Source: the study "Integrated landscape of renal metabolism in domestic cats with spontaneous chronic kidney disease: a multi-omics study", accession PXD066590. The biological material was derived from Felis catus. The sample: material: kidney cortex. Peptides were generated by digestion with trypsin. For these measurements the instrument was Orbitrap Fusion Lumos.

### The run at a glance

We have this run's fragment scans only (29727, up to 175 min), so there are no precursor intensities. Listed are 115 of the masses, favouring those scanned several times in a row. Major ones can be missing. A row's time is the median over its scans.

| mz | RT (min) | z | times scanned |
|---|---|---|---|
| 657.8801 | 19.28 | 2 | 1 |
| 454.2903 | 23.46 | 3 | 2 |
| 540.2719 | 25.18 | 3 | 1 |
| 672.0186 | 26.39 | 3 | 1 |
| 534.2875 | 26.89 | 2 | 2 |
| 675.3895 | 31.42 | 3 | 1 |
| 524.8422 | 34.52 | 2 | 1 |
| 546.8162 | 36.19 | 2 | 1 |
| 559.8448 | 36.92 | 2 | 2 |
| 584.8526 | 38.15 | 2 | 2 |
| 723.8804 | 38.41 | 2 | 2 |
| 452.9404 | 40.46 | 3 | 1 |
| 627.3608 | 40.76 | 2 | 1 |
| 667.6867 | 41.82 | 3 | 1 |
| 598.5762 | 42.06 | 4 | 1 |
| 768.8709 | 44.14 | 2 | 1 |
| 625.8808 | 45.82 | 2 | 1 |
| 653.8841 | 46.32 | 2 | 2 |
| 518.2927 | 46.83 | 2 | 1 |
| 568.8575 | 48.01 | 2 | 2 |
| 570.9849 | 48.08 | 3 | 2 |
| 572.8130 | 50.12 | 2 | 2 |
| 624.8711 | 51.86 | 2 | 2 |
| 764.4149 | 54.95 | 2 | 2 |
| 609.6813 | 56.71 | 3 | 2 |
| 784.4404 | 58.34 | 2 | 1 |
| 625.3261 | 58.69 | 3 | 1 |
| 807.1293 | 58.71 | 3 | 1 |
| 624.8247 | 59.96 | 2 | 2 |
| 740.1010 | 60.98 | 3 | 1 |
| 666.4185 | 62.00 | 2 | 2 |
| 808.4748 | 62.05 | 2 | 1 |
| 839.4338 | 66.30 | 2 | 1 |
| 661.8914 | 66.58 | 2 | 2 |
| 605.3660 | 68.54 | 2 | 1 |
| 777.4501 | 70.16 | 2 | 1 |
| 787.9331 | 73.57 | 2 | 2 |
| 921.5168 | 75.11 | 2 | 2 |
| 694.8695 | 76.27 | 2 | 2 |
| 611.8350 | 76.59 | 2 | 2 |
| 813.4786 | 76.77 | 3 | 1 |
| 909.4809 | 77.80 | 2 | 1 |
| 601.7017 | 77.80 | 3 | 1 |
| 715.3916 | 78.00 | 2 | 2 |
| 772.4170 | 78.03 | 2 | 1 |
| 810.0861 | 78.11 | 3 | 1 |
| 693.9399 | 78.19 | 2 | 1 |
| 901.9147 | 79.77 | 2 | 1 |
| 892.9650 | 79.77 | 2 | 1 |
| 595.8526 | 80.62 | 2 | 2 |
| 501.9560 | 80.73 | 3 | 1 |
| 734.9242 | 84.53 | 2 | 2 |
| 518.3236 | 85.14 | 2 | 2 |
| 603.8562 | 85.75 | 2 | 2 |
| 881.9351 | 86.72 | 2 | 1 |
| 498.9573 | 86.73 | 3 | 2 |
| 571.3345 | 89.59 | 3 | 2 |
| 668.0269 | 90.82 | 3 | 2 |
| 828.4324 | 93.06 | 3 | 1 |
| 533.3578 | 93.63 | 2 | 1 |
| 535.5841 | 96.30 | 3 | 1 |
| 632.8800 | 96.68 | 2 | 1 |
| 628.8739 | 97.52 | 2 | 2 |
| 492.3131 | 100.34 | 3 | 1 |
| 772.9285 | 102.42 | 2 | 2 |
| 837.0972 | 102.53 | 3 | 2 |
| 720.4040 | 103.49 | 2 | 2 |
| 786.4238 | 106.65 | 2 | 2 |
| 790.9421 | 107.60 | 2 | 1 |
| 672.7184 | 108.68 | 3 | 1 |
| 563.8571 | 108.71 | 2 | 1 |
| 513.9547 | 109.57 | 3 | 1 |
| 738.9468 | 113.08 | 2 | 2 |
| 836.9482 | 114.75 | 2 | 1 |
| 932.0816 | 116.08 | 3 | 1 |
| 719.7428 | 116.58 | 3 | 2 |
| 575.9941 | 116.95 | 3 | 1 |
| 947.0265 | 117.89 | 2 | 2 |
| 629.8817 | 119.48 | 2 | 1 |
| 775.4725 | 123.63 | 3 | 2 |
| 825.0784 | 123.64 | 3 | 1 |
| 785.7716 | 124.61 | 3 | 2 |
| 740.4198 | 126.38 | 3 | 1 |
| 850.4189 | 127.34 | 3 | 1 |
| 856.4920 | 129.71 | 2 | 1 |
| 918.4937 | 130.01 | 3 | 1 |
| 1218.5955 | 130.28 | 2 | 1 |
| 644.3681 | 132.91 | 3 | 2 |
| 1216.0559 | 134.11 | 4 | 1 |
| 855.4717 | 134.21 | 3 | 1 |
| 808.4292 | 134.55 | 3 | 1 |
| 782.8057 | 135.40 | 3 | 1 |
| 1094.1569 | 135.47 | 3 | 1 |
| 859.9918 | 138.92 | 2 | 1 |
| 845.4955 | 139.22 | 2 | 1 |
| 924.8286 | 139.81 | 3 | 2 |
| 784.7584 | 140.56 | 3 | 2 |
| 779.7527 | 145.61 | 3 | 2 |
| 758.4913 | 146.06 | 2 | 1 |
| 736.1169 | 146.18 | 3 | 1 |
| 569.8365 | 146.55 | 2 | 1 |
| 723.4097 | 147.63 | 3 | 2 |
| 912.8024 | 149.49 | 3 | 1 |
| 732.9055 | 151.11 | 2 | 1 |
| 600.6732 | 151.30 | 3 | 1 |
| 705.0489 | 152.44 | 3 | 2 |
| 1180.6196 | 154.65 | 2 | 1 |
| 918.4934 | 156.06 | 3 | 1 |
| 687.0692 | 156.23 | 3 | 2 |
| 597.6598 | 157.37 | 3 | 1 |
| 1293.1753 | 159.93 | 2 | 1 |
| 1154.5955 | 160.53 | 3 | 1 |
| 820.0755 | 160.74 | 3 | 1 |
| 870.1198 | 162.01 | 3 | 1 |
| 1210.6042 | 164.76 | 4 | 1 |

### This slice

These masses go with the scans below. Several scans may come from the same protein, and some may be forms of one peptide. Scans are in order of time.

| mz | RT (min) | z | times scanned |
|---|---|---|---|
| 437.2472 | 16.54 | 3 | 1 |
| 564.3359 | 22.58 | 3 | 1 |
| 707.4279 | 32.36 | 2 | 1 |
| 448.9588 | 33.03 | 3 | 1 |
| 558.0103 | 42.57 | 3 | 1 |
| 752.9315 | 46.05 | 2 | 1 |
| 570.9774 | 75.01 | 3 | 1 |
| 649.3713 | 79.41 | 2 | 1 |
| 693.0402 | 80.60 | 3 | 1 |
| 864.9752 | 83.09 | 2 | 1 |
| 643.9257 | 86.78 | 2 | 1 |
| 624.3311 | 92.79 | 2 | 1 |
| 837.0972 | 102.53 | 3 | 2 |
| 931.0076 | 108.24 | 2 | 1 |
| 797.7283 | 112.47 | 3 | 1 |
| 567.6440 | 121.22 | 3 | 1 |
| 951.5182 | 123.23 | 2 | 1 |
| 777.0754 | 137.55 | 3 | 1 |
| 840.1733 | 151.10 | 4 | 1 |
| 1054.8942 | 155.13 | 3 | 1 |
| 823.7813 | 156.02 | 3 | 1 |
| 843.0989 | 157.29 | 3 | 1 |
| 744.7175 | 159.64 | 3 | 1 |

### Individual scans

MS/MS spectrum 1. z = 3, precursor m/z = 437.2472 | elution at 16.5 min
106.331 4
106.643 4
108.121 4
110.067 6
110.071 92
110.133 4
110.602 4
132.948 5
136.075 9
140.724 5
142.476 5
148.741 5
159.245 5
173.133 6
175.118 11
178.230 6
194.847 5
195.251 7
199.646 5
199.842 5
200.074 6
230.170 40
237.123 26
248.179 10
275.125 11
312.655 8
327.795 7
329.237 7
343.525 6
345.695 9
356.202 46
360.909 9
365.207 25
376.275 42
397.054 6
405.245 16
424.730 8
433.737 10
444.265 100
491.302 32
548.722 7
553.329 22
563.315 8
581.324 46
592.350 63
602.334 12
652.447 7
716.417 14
Assigned peaks: 376.275 y(1), 491.302 y(2), 592.350 y(3), 365.207 y(4)^2, 433.737 y(5)^2, 329.237 b(1), 444.265 b(2), 581.324 b(3), 356.202 y(4)-H2O^2, 424.730 y(5)-H2O^2, 563.315 b(3)-H2O, 553.329 a(3), 275.125 internal HH, 110.071 immonium H, 230.170 intact tag
Peptide: (tmt)-VDHHTDK(tmt)
Conf.: almost certain
From: Transglutaminase-like domain-containing protein (F13A1, A0ABI7ZRT8)

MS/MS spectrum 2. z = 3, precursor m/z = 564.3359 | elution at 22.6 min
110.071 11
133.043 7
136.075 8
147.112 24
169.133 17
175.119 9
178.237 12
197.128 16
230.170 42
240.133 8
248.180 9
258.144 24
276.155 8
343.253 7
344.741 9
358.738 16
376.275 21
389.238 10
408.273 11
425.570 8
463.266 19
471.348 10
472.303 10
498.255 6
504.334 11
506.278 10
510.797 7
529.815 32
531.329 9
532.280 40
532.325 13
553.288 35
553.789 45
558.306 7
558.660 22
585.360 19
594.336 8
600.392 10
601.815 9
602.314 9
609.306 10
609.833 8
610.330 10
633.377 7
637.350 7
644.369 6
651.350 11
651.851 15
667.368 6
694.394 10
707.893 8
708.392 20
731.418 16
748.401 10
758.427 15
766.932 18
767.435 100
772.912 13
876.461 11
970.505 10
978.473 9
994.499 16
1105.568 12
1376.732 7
Assigned peaks: 376.275 y(1), 504.334 y(2), 633.377 y(3), 748.401 y(4), 876.461 y(5), 358.738 b(2)^2, 408.273 b(3)^2, 472.303 b(4)^2, 529.815 b(5)^2, 594.336 b(6)^2, 558.660 precursor-NH3^3, 230.170 intact tag
Peptide: (tmt)-K(tmt)EVQDEQK(tmt)
Conf.: almost certain
From: NAD(P)H dehydrogenase [quinone] 1 (NQO1, A0ABI7WB18)

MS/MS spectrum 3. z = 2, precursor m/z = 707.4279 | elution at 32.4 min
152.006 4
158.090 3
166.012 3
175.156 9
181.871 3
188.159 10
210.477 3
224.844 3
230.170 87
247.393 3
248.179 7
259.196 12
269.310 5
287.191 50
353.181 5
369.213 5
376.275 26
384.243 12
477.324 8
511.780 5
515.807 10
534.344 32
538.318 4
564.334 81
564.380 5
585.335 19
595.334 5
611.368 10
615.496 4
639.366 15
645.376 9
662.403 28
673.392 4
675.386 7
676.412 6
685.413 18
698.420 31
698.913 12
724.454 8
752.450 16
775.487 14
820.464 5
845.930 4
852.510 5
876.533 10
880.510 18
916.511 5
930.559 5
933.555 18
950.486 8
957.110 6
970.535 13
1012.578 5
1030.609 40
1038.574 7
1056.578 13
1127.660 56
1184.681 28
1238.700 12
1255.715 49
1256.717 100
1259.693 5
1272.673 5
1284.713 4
Assigned peaks: 376.275 y(1), 477.324 y(2), 534.344 y(3), 662.403 y(4), 775.487 y(5), 876.533 y(6), 933.555 y(7), 1030.609 y(8), 515.807 y(8)^2, 1127.660 y(9), 564.334 y(9)^2, 287.191 b(1), 384.243 b(2), 538.318 b(4), 639.366 b(5), 752.450 b(6), 880.510 b(7), 1038.574 b(9), 645.376 y(4)-NH3, 259.196 a(1), 611.368 a(5), 724.454 a(6), 852.510 a(7), 698.420 precursor-H2O^2, 698.913 precursor-NH3^2, 353.181 internal PPGT, 369.213 internal PGTL, 230.170 intact tag
Peptide: (tmt)-GPPGTLQGTK(tmt)
Conf.: almost certain
From: FAD-dependent oxidoreductase domain-containing protein 1 (FOXRED1, A0ABI7YWZ9)

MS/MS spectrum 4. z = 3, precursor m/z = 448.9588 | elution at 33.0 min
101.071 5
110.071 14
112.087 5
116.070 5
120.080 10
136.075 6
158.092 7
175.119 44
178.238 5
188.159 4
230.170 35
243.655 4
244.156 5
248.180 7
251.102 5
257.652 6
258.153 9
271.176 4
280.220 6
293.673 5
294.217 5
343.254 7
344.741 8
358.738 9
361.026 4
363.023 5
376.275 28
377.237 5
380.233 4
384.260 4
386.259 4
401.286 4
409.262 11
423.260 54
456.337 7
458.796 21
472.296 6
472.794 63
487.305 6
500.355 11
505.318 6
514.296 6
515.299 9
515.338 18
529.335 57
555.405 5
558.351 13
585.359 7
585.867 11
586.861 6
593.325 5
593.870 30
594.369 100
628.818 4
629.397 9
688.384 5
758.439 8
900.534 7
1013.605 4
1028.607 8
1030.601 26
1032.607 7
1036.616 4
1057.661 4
Assigned peaks: 175.119 y(1), 401.286 y(3), 500.355 y(4), 629.397 y(5), 758.439 y(6), 294.217 b(1)^2, 358.738 b(2)^2, 423.260 b(3)^2, 472.794 b(4)^2, 1057.661 b(5), 529.335 b(5)^2, 158.092 y(1)-NH3, 271.176 y(2)-NH3, 384.260 y(3)-NH3, 112.087 immonium R-NH3, 230.170 intact tag
Peptide: (tmt)-K(tmt)EEVLIR
Conf.: almost certain
From: Transglutaminase-like domain-containing protein (F13A1, A0ABI7ZRT8)

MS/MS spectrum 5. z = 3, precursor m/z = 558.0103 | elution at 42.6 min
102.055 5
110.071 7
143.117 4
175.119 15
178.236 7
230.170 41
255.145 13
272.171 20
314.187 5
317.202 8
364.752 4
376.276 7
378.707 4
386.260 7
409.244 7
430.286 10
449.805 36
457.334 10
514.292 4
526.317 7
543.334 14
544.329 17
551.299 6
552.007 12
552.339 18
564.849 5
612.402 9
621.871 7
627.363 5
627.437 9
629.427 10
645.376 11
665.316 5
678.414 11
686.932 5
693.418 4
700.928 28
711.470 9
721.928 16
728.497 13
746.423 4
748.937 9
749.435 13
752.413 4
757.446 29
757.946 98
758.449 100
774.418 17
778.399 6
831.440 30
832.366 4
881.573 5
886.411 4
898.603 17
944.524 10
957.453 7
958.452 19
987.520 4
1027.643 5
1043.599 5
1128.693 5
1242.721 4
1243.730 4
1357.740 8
Assigned peaks: 175.119 y(1), 272.171 y(2), 629.427 y(3), 728.497 y(4), 364.752 y(4)^2, 898.603 y(6), 449.805 y(6)^2, 1027.643 y(7), 1128.693 y(8), 564.849 y(8)^2, 621.871 y(9)^2, 678.414 y(10)^2, 317.202 b(1), 430.286 b(2), 544.329 b(3), 645.376 b(4), 774.418 b(5), 831.440 b(6), 944.524 b(7), 1043.599 b(8), 700.928 b(9)^2, 255.145 y(2)-NH3, 612.402 y(3)-NH3, 711.470 y(4)-NH3, 881.573 y(6)-NH3, 526.317 b(3)-H2O, 627.363 b(4)-H2O, 746.423 a(5), 552.007 precursor-H2O^3, 552.339 precursor-NH3^3, 457.334 internal VK(tmt), 627.437 internal GIVK(tmt), 102.055 immonium E, 230.170 intact tag
Peptide: (tmt)-SLNTEGIVK(tmt)PR
Conf.: almost certain
From: Transglutaminase-like domain-containing protein (F13A1, A0ABI7ZRT8)

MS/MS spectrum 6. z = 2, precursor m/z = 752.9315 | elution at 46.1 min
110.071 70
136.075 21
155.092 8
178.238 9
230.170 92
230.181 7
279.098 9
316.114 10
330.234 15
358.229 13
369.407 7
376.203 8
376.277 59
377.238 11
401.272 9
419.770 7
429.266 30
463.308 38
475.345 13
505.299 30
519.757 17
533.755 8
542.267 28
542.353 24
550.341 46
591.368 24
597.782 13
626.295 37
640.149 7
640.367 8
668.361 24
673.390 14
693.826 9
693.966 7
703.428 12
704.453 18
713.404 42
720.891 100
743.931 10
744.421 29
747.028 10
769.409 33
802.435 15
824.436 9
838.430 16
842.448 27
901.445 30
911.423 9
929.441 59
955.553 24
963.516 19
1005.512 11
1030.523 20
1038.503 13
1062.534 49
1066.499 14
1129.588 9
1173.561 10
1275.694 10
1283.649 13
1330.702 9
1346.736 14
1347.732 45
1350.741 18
Assigned peaks: 376.277 y(1), 475.345 y(2), 703.428 y(4), 963.516 y(6), 358.229 b(2), 429.266 b(3), 542.353 b(4), 673.390 b(5), 802.435 b(6), 1030.523 b(8), 1129.588 b(9), 330.234 a(2), 401.272 a(3), 743.931 precursor-H2O^2, 744.421 precursor-NH3^2, 230.170 intact tag
Peptide: (tmt)-GAAIMENNVK(tmt)
Conf.: almost certain
From: FAD-dependent oxidoreductase domain-containing protein 1 (FOXRED1, A0ABI7YWZ9)

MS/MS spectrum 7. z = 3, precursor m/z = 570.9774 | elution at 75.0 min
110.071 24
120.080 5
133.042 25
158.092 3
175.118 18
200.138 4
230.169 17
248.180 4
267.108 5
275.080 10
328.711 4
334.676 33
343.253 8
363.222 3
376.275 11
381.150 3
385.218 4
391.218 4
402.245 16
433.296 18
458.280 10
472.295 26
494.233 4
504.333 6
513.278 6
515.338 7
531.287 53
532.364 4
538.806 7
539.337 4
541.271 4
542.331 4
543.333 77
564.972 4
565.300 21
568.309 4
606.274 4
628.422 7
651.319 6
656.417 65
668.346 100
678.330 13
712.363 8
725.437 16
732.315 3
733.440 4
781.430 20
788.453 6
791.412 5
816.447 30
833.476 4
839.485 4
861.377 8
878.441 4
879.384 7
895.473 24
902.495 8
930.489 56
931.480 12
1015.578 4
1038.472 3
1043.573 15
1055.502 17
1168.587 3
Assigned peaks: 175.118 y(1), 402.245 y(3), 531.287 y(4), 668.346 y(5), 334.676 y(5)^2, 781.430 y(6), 391.218 y(6)^2, 895.473 y(7), 1055.502 y(8), 1168.587 y(9), 343.253 b(1), 472.295 b(2), 543.333 b(3), 656.417 b(4), 816.447 b(5), 930.489 b(6), 1043.573 b(7), 712.363 b(10)^2, 158.092 y(1)-NH3, 385.218 y(3)-NH3, 513.278 y(4)-H2O, 651.319 y(5)-NH3, 878.441 y(7)-NH3, 1038.472 y(8)-NH3, 515.338 a(3), 628.422 a(4), 788.453 a(5), 902.495 a(6), 1015.578 a(7), 564.972 precursor-H2O^3, 565.300 precursor-NH3^3, 267.108 internal HE, 275.080 internal C(cam)N, 381.150 internal HEN, 494.233 internal NIHE, 110.071 immonium H, 133.042 immonium C(cam), 230.169 intact tag
Peptide: (tmt)-LEALC(cam)NIHENIR
Conf.: almost certain
From: Coatomer subunit alpha (COPA, A0ABI7WVH3)
Probably mixed in: (tmt)-C(cam)DTWSVNSVGK(tmt), 3+, precursor 570.97. Ions: 376.275 y(1), 433.296 y(2), 532.364 y(3), 606.274 b(3), 733.440 y(5), 879.384 b(5)

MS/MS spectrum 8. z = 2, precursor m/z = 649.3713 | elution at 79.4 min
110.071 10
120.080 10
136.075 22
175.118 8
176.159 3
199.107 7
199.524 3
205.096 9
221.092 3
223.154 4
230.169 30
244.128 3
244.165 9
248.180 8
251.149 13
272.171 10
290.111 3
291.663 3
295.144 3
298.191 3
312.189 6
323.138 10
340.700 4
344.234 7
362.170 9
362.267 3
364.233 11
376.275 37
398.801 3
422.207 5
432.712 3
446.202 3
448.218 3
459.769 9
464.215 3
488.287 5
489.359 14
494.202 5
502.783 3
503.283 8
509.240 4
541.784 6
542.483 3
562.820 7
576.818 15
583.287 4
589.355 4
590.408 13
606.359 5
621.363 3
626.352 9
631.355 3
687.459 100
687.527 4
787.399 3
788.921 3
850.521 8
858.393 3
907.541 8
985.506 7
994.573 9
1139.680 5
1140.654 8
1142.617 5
Assigned peaks: -
Peptide: no confident match

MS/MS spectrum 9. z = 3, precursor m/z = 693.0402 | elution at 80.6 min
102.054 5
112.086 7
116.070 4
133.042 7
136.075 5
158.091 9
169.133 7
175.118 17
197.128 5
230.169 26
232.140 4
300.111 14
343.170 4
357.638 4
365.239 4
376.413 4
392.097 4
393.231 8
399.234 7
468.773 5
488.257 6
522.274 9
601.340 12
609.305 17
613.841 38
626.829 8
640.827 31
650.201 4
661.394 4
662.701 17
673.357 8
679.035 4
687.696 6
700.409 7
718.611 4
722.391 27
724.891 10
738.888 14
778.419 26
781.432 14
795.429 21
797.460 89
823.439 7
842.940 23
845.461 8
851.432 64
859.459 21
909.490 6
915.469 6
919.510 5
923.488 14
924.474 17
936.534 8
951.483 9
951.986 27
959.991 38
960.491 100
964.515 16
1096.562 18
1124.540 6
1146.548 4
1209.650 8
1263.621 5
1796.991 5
Assigned peaks: 175.118 y(1), 232.140 y(2), 488.257 y(4), 601.340 y(5), 700.409 y(6), 797.460 y(7), 399.234 y(7)^2, 613.841 y(10)^2, 778.419 y(13)^2, 842.940 y(14)^2, 393.231 b(1), 522.274 b(2), 609.305 b(3), 722.391 b(4), 851.432 b(5), 964.515 b(6), 1124.540 b(7), 640.827 b(8)^2, 738.888 b(10)^2, 795.429 b(11)^2, 859.459 b(12)^2, 923.488 b(13)^2, 158.091 y(1)-NH3, 343.170 y(3)-NH3, 936.534 y(8)-NH3, 468.773 y(8)-NH3^2, 1096.562 y(9)-NH3, 1209.650 y(10)-NH3, 1263.621 b(8)-NH3, 365.239 a(1), 823.439 a(5), 169.133 internal PV-CO, 197.128 internal PV, 102.054 immonium E, 112.086 immonium R-NH3, 133.042 immonium C(cam), 136.075 immonium Y, 230.169 intact tag
Peptide: (tmt)-YESLELC(cam)RPVLQQGR
Conf.: almost certain
From: Clathrin heavy chain (CLTC, A0ABI7Z5T9)

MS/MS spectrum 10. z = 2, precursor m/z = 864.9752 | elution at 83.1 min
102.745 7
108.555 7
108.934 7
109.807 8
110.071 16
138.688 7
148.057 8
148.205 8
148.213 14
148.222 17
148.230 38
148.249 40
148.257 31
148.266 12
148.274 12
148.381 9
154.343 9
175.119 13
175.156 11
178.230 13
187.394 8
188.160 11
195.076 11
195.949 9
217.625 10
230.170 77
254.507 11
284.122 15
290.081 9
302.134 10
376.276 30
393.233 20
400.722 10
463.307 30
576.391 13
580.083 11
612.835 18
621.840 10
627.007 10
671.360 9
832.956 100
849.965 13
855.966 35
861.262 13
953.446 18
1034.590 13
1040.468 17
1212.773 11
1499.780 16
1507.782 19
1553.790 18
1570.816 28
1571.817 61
Assigned peaks: 376.276 y(1), 463.307 y(2), 576.391 y(3), 1034.590 y(7), 393.233 b(1), 953.446 b(6), 1040.468 b(7), 855.966 precursor-H2O^2, 230.170 intact tag
Peptide: (tmt)-YSNTEESLLSK(tmt)
Conf.: almost certain
From: 1-phosphatidylinositol 4-kinase (PI4KA, A0ABI8ADM1)

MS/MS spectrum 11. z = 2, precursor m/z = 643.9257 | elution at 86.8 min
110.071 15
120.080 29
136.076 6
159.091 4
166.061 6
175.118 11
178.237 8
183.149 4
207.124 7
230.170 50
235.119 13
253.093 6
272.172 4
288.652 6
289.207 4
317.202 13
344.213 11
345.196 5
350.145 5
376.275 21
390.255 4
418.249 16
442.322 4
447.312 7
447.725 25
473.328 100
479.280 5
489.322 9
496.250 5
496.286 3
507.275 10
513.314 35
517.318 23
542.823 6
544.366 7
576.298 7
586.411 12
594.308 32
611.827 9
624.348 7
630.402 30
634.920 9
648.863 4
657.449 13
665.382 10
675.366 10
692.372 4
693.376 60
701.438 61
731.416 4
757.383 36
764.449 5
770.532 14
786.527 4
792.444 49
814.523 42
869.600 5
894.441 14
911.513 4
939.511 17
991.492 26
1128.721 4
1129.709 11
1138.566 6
Assigned peaks: 376.275 y(1), 473.328 y(2), 586.411 y(3), 657.449 y(4), 770.532 y(5), 869.600 y(6), 317.202 b(1), 418.249 b(2), 517.318 b(3), 630.402 b(4), 701.438 b(5), 814.523 b(6), 289.207 a(1), 390.255 a(2), 489.322 a(3), 786.527 a(6), 634.920 precursor-H2O^2, 230.170 intact tag
Peptide: (tmt)-STVLAIPK(tmt)
Conf.: almost certain
From: Transglutaminase-like domain-containing protein (F13A1, A0ABI7ZRT8)
Probably mixed in: (tmt)-NYSVVFPHDEPLAGR, 3+, precursor 644.01. Ions: 175.118 y(1), 507.275 b(2), 513.314 y(5), 594.308 b(3), 693.376 b(4), 757.383 y(7), 792.444 b(5), 894.441 y(8), 939.511 b(6), 991.492 y(9), 1138.566 y(10)

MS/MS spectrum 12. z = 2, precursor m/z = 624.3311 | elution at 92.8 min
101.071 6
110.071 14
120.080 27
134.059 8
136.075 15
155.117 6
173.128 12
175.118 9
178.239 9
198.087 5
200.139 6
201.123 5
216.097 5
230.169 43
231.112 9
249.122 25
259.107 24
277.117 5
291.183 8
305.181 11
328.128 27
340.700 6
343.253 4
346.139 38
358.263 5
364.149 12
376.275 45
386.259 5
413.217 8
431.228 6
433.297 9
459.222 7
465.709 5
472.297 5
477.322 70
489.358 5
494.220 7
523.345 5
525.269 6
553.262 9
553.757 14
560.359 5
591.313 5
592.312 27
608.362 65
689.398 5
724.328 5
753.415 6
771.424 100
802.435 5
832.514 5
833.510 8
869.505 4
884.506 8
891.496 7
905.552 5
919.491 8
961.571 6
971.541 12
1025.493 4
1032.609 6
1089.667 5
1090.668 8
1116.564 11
Assigned peaks: -
Peptide: no confident match

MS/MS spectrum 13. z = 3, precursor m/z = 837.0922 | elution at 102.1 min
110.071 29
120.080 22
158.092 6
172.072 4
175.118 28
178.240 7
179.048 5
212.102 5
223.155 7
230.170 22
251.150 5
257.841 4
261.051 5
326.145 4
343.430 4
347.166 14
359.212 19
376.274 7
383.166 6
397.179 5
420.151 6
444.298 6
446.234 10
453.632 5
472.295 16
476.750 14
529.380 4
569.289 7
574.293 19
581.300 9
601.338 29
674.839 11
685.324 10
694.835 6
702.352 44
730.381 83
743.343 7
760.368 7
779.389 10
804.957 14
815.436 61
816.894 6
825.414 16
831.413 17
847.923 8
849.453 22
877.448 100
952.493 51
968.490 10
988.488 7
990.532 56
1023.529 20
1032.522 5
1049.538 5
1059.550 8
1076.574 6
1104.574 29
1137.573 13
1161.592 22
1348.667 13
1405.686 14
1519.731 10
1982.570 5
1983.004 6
Assigned peaks: 175.118 y(1), 347.166 y(3), 446.234 y(4), 574.293 y(5), 702.352 y(6), 815.436 y(7), 952.493 y(8), 476.750 y(8)^2, 1023.529 y(9), 1137.573 y(10), 569.289 y(10)^2, 1348.667 y(12), 674.839 y(12)^2, 1405.686 y(13), 1519.731 y(14), 760.368 y(14)^2, 359.212 b(1), 472.295 b(2), 601.338 b(3), 730.381 b(4), 877.448 b(5), 990.532 b(6), 1104.574 b(7), 1161.592 b(8), 847.923 b(13)^2, 968.490 b(15)^2, 1032.522 b(16)^2, 158.092 y(1)-NH3, 685.324 y(6)-NH3, 694.835 y(13)-NH3^2, 444.298 a(2), 849.453 a(5), 1076.574 a(7), 831.413 precursor-NH3^3, 172.072 internal NG, 212.102 internal PN, 223.155 internal HI-CO, 251.150 internal HI, 326.145 internal PNN, 383.166 internal NGPN, 397.179 internal PNNA, 110.071 immonium H, 120.080 immonium F, 230.170 intact tag
Peptide: (tmt)-ELEEFINGPNNAHIQQVGDR
Conf.: almost certain
From: Clathrin heavy chain (CLTC, A0ABI7Z5T9)

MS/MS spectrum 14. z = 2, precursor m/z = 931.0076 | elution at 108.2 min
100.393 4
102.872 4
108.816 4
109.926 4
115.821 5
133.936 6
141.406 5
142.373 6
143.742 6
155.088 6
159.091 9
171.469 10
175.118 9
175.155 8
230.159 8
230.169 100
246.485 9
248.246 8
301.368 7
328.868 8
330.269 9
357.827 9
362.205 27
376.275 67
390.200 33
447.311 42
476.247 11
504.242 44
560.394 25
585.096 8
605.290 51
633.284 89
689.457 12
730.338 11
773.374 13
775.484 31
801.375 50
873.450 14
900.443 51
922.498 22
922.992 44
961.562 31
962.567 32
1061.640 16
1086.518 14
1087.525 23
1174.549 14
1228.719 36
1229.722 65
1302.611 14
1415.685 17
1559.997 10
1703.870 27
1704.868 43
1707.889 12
Assigned peaks: 376.275 y(1), 447.311 y(2), 560.394 y(3), 775.484 y(5), 961.562 y(6), 1228.719 y(9), 390.200 b(1), 504.242 b(2), 633.284 b(3), 730.338 b(4), 801.375 b(5), 900.443 b(6), 1086.518 b(7), 362.205 a(1), 476.247 a(2), 605.290 a(3), 773.374 a(5), 922.498 precursor-NH3^2, 159.091 immonium W, 230.169 intact tag, 922.992 precursor-NH3^2 13C, 962.567 y(6) 13C
Peptide: (tmt)-C(cam)NEPAVWSQLAK(tmt)
Conf.: almost certain
From: Clathrin heavy chain (CLTC, A0ABI7Z5T9)

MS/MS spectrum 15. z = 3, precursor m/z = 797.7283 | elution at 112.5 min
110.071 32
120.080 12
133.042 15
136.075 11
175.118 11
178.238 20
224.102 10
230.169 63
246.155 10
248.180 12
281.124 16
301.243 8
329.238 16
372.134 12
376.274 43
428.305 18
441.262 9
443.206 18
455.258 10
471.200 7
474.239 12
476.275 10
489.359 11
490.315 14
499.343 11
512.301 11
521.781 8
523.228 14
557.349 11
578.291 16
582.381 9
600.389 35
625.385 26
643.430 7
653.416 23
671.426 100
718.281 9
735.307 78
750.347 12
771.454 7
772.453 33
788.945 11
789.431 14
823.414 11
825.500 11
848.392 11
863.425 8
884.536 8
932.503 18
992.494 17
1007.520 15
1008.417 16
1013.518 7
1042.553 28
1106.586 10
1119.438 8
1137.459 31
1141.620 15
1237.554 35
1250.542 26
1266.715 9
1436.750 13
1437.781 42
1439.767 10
Assigned peaks: 175.118 y(1), 523.228 y(4), 735.307 y(6), 848.392 y(7), 1008.417 y(8), 1137.459 y(9), 1250.542 y(10), 329.238 b(1), 428.305 b(2), 499.343 b(3), 600.389 b(4), 671.426 b(5), 825.500 b(7), 1042.553 b(9), 1141.620 b(10), 718.281 y(6)-NH3, 582.381 b(4)-H2O, 653.416 b(5)-H2O, 301.243 a(1), 643.430 a(5), 372.134 internal PGC(cam)G, 471.200 internal PGC(cam)GV, 133.042 immonium C(cam), 230.169 intact tag
Peptide: (tmt)-VVATAPGC(cam)GVIEC(cam)IPDC(cam)TSR
Conf.: almost certain
From: 1-phosphatidylinositol 4-kinase (PI4KA, A0ABI8ADM1)

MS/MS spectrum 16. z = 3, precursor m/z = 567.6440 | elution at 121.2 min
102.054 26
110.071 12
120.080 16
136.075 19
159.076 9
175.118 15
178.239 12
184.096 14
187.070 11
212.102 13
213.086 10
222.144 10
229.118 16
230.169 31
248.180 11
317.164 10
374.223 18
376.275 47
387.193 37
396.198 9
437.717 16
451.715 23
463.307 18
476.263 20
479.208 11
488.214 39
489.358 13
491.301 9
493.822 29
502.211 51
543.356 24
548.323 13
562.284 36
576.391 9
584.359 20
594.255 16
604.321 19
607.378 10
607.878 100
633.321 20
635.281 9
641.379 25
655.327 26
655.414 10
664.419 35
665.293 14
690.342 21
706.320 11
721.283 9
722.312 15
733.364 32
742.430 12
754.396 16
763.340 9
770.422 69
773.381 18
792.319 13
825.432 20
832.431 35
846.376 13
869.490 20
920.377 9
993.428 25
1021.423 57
Assigned peaks: 175.118 y(1), 476.263 y(4), 604.321 y(5), 733.364 y(6), 832.431 y(7), 374.223 b(2), 584.359 b(4), 641.379 b(5), 770.422 b(6), 869.490 b(7), 742.430 a(6), 102.054 immonium E, 230.169 intact tag
Peptide: (tmt)-GSPLGEVVEQGIMR
Conf.: almost certain
From: Small ribosomal subunit protein mS29 (DAP3, A0ABI7WXA9)

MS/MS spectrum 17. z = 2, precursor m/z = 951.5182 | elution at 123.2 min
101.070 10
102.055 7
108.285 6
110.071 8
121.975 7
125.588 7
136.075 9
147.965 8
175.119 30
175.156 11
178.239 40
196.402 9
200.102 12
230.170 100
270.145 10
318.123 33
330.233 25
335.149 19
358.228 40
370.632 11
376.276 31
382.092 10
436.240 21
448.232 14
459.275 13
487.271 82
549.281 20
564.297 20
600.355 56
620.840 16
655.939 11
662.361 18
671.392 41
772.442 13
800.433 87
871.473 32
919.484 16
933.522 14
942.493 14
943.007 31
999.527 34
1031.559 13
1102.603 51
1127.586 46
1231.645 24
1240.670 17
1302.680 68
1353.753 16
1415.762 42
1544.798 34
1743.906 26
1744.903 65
Assigned peaks: 175.119 y(1), 335.149 y(2), 448.232 y(3), 549.281 y(4), 662.361 y(5), 1031.559 y(8), 1102.603 y(9), 1231.645 y(10), 1302.680 y(11), 1415.762 y(12), 1544.798 y(13), 358.228 b(1), 487.271 b(2), 600.355 b(3), 671.392 b(4), 800.433 b(5), 871.473 b(6), 999.527 b(7), 1127.586 b(8), 1240.670 b(9), 1353.753 b(10), 318.123 y(2)-NH3, 330.233 a(1), 459.275 a(2), 772.442 a(5), 943.007 precursor-NH3^2, 200.102 internal AQ, 101.070 immonium Q, 102.055 immonium E, 230.170 intact tag
Peptide: (tmt)-QEIAEAQQLITIC(cam)R
Conf.: almost certain
From: Coatomer subunit alpha (COPA, A0ABI7WVH3)

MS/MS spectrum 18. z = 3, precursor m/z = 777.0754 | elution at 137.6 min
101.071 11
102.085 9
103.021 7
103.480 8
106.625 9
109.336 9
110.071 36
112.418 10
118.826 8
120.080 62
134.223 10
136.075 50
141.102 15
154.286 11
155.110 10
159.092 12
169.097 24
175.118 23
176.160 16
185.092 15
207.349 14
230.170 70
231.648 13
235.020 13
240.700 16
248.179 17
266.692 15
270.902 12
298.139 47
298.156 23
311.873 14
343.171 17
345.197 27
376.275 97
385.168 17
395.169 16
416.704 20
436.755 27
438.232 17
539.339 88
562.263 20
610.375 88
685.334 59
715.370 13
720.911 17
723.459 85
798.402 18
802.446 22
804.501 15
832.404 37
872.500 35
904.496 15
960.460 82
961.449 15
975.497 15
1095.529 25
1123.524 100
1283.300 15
Assigned peaks: 376.275 y(1), 539.339 y(2), 610.375 y(3), 723.459 y(4), 345.197 b(1), 685.334 b(4), 832.404 b(5), 960.460 b(6), 1123.524 b(7), 1095.529 a(7), 141.102 internal PA-CO, 169.097 internal PA, 298.139 internal PAE, 385.168 internal PAES, 101.071 immonium Q, 120.080 immonium F, 136.075 immonium Y, 230.170 intact tag
Peptide: (tmt)-DPENFQYPAESVLAYK(tmt)
Conf.: almost certain
From: NAD(P)H dehydrogenase [quinone] 1 (NQO1, A0ABI7WB18)

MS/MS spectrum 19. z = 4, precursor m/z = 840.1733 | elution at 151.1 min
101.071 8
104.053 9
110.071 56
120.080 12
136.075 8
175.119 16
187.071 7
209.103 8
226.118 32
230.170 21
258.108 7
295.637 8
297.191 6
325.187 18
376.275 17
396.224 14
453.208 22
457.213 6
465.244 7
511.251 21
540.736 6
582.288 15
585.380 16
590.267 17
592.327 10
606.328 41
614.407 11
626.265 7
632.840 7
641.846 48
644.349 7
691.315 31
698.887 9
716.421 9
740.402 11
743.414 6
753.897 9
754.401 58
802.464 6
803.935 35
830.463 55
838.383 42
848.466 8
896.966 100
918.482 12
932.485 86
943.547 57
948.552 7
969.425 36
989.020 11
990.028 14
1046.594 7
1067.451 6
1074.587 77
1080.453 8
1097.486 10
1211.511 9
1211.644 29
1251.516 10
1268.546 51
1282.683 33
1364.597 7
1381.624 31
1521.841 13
Assigned peaks: 175.119 y(1), 453.208 y(3), 590.267 y(4), 295.637 y(4)^2, 691.315 y(5), 838.383 y(6), 969.425 y(7), 1097.486 y(8), 1268.546 y(10), 1381.624 y(11), 585.380 b(3), 716.421 b(4), 830.463 b(5), 943.547 b(6), 1074.587 b(7), 1211.644 b(8), 606.328 b(8)^2, 1282.683 b(9), 641.846 b(9)^2, 754.401 b(11)^2, 803.935 b(12)^2, 896.966 b(14)^2, 932.485 b(15)^2, 989.020 b(16)^2, 1080.453 y(8)-NH3, 540.736 y(8)-NH3^2, 1251.516 y(10)-NH3, 626.265 y(10)-NH3^2, 1364.597 y(11)-NH3, 632.840 b(9)-H2O^2, 802.464 a(5), 1046.594 a(7), 187.071 internal AD, 209.103 internal HA, 226.118 internal PQ, 258.108 internal ADA, 325.187 internal PQV, 396.224 internal APQV, 511.251 internal PQVAD, 582.288 internal PQVADA, 101.071 immonium Q, 104.053 immonium M, 110.071 immonium H, 120.080 immonium F, 136.075 immonium Y, 230.170 intact tag
Peptide: (tmt)-LLEMNLMHAPQVADAILGNQMFTHYDR
Conf.: almost certain
From: Clathrin heavy chain (CLTC, A0ABI7Z5T9)

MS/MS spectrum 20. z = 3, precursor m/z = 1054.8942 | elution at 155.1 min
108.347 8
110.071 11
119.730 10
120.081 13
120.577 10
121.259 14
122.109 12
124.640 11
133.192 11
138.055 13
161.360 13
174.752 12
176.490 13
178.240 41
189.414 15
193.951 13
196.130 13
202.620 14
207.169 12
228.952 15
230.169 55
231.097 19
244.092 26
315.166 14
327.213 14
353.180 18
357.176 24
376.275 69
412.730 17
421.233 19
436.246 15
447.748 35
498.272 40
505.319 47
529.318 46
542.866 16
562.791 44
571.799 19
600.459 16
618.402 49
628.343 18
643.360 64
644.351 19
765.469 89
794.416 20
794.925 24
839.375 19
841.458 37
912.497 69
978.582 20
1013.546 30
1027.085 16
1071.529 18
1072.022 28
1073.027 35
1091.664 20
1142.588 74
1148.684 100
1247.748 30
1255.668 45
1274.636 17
Assigned peaks: 376.275 y(1), 505.319 y(2), 618.402 y(3), 765.469 y(4), 978.582 y(6), 1091.664 y(7), 1148.684 y(8), 1247.748 y(9), 529.318 b(3), 643.360 b(4), 841.458 b(6), 912.497 b(7), 1013.546 b(8), 1142.588 b(9), 1255.668 b(10), 231.097 internal TE, 244.092 internal EN, 315.166 internal SAVG, 357.176 internal IQD, 120.081 immonium F, 230.169 intact tag
Peptide: (tmt)-AVENPTATEIQDVC(cam)SAVGLNVFLEK(tmt)
Conf.: almost certain
From: Signal recognition particle 19 kDa protein (SRP19, A0ABI7Z606)

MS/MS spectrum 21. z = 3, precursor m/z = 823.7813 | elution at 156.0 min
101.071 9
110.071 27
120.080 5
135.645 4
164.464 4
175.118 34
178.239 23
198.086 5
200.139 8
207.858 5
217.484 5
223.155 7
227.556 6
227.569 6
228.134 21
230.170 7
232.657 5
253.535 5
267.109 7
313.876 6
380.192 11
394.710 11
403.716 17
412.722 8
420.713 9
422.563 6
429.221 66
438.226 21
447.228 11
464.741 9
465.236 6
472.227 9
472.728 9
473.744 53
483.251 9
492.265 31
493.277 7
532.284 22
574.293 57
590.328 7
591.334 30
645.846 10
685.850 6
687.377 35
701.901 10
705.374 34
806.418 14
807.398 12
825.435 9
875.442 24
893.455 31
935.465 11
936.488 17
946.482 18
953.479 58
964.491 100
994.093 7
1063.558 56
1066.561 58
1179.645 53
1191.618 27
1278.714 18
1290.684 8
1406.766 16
Assigned peaks: 175.118 y(1), 574.293 y(5), 687.377 y(6), 412.722 y(7)^2, 953.479 y(8), 1066.561 y(9), 1179.645 y(10), 590.328 y(10)^2, 1278.714 y(11), 1406.766 y(12), 492.265 b(2), 591.334 b(3), 705.374 b(4), 806.418 b(5), 893.455 b(6), 964.491 b(7), 1063.558 b(8), 1191.618 b(9), 1290.684 b(10), 403.716 y(7)-H2O^2, 935.465 y(8)-H2O, 875.442 b(6)-H2O, 946.482 b(7)-H2O, 200.139 internal VQ-CO, 228.134 internal VQ, 267.109 internal EH, 380.192 internal IEH, 493.277 internal LIEH, 101.071 immonium Q, 110.071 immonium H, 120.080 immonium F, 230.170 intact tag
Peptide: (tmt)-FDVNTSAVQVLIEHIGNLDR
Conf.: almost certain
From: Clathrin heavy chain (CLTC, A0ABI7Z5T9)

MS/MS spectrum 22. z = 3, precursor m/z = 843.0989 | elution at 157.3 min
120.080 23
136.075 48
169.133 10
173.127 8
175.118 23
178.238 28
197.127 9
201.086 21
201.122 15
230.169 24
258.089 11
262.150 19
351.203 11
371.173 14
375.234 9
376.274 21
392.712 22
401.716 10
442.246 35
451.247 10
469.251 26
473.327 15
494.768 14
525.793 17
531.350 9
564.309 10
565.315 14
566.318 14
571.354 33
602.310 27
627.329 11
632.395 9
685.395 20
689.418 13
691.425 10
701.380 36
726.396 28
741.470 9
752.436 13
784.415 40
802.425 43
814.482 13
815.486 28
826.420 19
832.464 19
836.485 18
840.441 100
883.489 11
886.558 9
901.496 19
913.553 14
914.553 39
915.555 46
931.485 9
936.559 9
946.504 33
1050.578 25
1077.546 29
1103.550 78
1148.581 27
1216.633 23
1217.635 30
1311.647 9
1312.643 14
Assigned peaks: 175.118 y(1), 262.150 y(2), 375.234 y(3), 571.354 y(5), 685.395 y(6), 832.464 y(7), 946.504 y(8), 1077.546 y(9), 1148.581 y(10), 1311.647 y(11), 602.310 b(3), 701.380 b(4), 802.425 b(5), 901.496 b(6), 1103.550 b(8), 1216.633 b(9), 784.415 b(5)-H2O, 883.489 b(6)-H2O, 169.133 internal PV-CO, 173.127 internal VT-CO, 197.127 internal PV, 201.122 internal VT, 120.080 immonium F, 136.075 immonium Y, 230.169 intact tag, 1217.635 b(9) 13C, 1312.643 y(11) 13C
Peptide: (tmt)-GWEVTVSDLYAMNFNPVISR
Conf.: almost certain
From: NAD(P)H dehydrogenase [quinone] 1 (NQO1, A0ABI7WB18)

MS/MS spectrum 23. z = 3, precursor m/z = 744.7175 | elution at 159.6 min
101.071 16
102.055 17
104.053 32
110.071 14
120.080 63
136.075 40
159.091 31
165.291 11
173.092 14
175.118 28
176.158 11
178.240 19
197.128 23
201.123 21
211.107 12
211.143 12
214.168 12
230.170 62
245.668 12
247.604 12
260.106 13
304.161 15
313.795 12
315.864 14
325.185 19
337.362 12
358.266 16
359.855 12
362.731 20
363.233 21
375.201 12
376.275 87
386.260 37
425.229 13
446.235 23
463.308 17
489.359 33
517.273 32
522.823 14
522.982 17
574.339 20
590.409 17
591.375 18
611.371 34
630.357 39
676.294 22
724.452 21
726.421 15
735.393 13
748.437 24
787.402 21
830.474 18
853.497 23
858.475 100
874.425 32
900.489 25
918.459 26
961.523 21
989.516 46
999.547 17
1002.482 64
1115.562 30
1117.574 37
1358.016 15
Assigned peaks: 175.118 y(1), 304.161 y(2), 375.201 y(3), 446.235 y(4), 517.273 y(5), 874.425 y(8), 1002.482 y(9), 1115.562 y(10), 858.475 b(6), 989.516 b(7), 1117.574 b(8), 961.523 a(7), 101.071 immonium Q, 102.055 immonium E, 104.053 immonium M, 230.170 intact tag
Peptide: (tmt)-SLEADLMQLQEDLAAAER
Conf.: almost certain
From: Myosin heavy chain 11 (MYH11, A0ABI7XPR3)

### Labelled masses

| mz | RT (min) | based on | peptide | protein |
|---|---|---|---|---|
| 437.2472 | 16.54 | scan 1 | (tmt)-VDHHTDK(tmt) | F13A1 |
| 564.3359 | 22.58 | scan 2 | (tmt)-K(tmt)EVQDEQK(tmt) | NQO1 |
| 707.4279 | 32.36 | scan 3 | (tmt)-GPPGTLQGTK(tmt) | FOXRED1 |
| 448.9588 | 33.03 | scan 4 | (tmt)-K(tmt)EEVLIR | F13A1 |
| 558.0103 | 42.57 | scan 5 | (tmt)-SLNTEGIVK(tmt)PR | F13A1 |
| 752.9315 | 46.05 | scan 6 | (tmt)-GAAIMENNVK(tmt) | FOXRED1 |
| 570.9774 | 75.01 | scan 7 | (tmt)-LEALC(cam)NIHENIR | COPA |
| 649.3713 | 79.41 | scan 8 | not assigned | - |
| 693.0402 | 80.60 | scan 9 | (tmt)-YESLELC(cam)RPVLQQGR | CLTC |
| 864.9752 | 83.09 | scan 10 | (tmt)-YSNTEESLLSK(tmt) | PI4KA |
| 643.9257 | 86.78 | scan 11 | (tmt)-STVLAIPK(tmt) | F13A1 |
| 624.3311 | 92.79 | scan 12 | not assigned | - |
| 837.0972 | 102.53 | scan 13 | (tmt)-ELEEFINGPNNAHIQQVGDR | CLTC |
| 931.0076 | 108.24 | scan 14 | (tmt)-C(cam)NEPAVWSQLAK(tmt) | CLTC |
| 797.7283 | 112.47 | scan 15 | (tmt)-VVATAPGC(cam)GVIEC(cam)IPDC(cam)TSR | PI4KA |
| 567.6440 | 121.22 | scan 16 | (tmt)-GSPLGEVVEQGIMR | DAP3 |
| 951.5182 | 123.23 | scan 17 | (tmt)-QEIAEAQQLITIC(cam)R | COPA |
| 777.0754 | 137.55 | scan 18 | (tmt)-DPENFQYPAESVLAYK(tmt) | NQO1 |
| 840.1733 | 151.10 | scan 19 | (tmt)-LLEMNLMHAPQVADAILGNQMFTHYDR | CLTC |
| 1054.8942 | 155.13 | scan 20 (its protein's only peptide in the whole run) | (tmt)-AVENPTATEIQDVC(cam)SAVGLNVFLEK(tmt) | SRP19 (rests on one peptide) |
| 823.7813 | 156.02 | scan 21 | (tmt)-FDVNTSAVQVLIEHIGNLDR | CLTC |
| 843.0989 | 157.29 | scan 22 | (tmt)-GWEVTVSDLYAMNFNPVISR | NQO1 |
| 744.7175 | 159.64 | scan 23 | (tmt)-SLEADLMQLQEDLAAAER | MYH11 |

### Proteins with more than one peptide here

- Scans 1, 4, 5 and 11: 4 peptides of Transglutaminase-like domain-containing protein (F13A1, A0ABI7ZRT8). These scans cover residues 63-69, 506-516, 585-591 and 625-632 of its 732 residues.
- Scans 2, 18 and 22: 3 peptides of NAD(P)H dehydrogenase [quinone] 1 (NQO1, A0ABI7WB18). These scans cover residues 34-53, 62-77 and 241-248 of its 274 residues.
- Scans 3 and 6: 2 peptides of FAD-dependent oxidoreductase domain-containing protein 1 (FOXRED1, A0ABI7YWZ9). These scans cover residues 208-217 and 348-357 of its 527 residues.
- Scans 7 and 17: 2 peptides of Coatomer subunit alpha (COPA, A0ABI7WVH3). These scans cover residues 527-538 and 1054-1067 of its 1233 residues.
- Scans 9, 13, 14, 19 and 21: 5 peptides of Clathrin heavy chain (CLTC, A0ABI7Z5T9). These scans cover residues 430-444, 584-610, 1075-1094, 1102-1113 and 1185-1204 of its 1682 residues.
- Scans 10 and 15: 2 peptides of 1-phosphatidylinositol 4-kinase (PI4KA, A0ABI8ADM1). These scans cover residues 203-213 and 1912-1931 of its 2128 residues.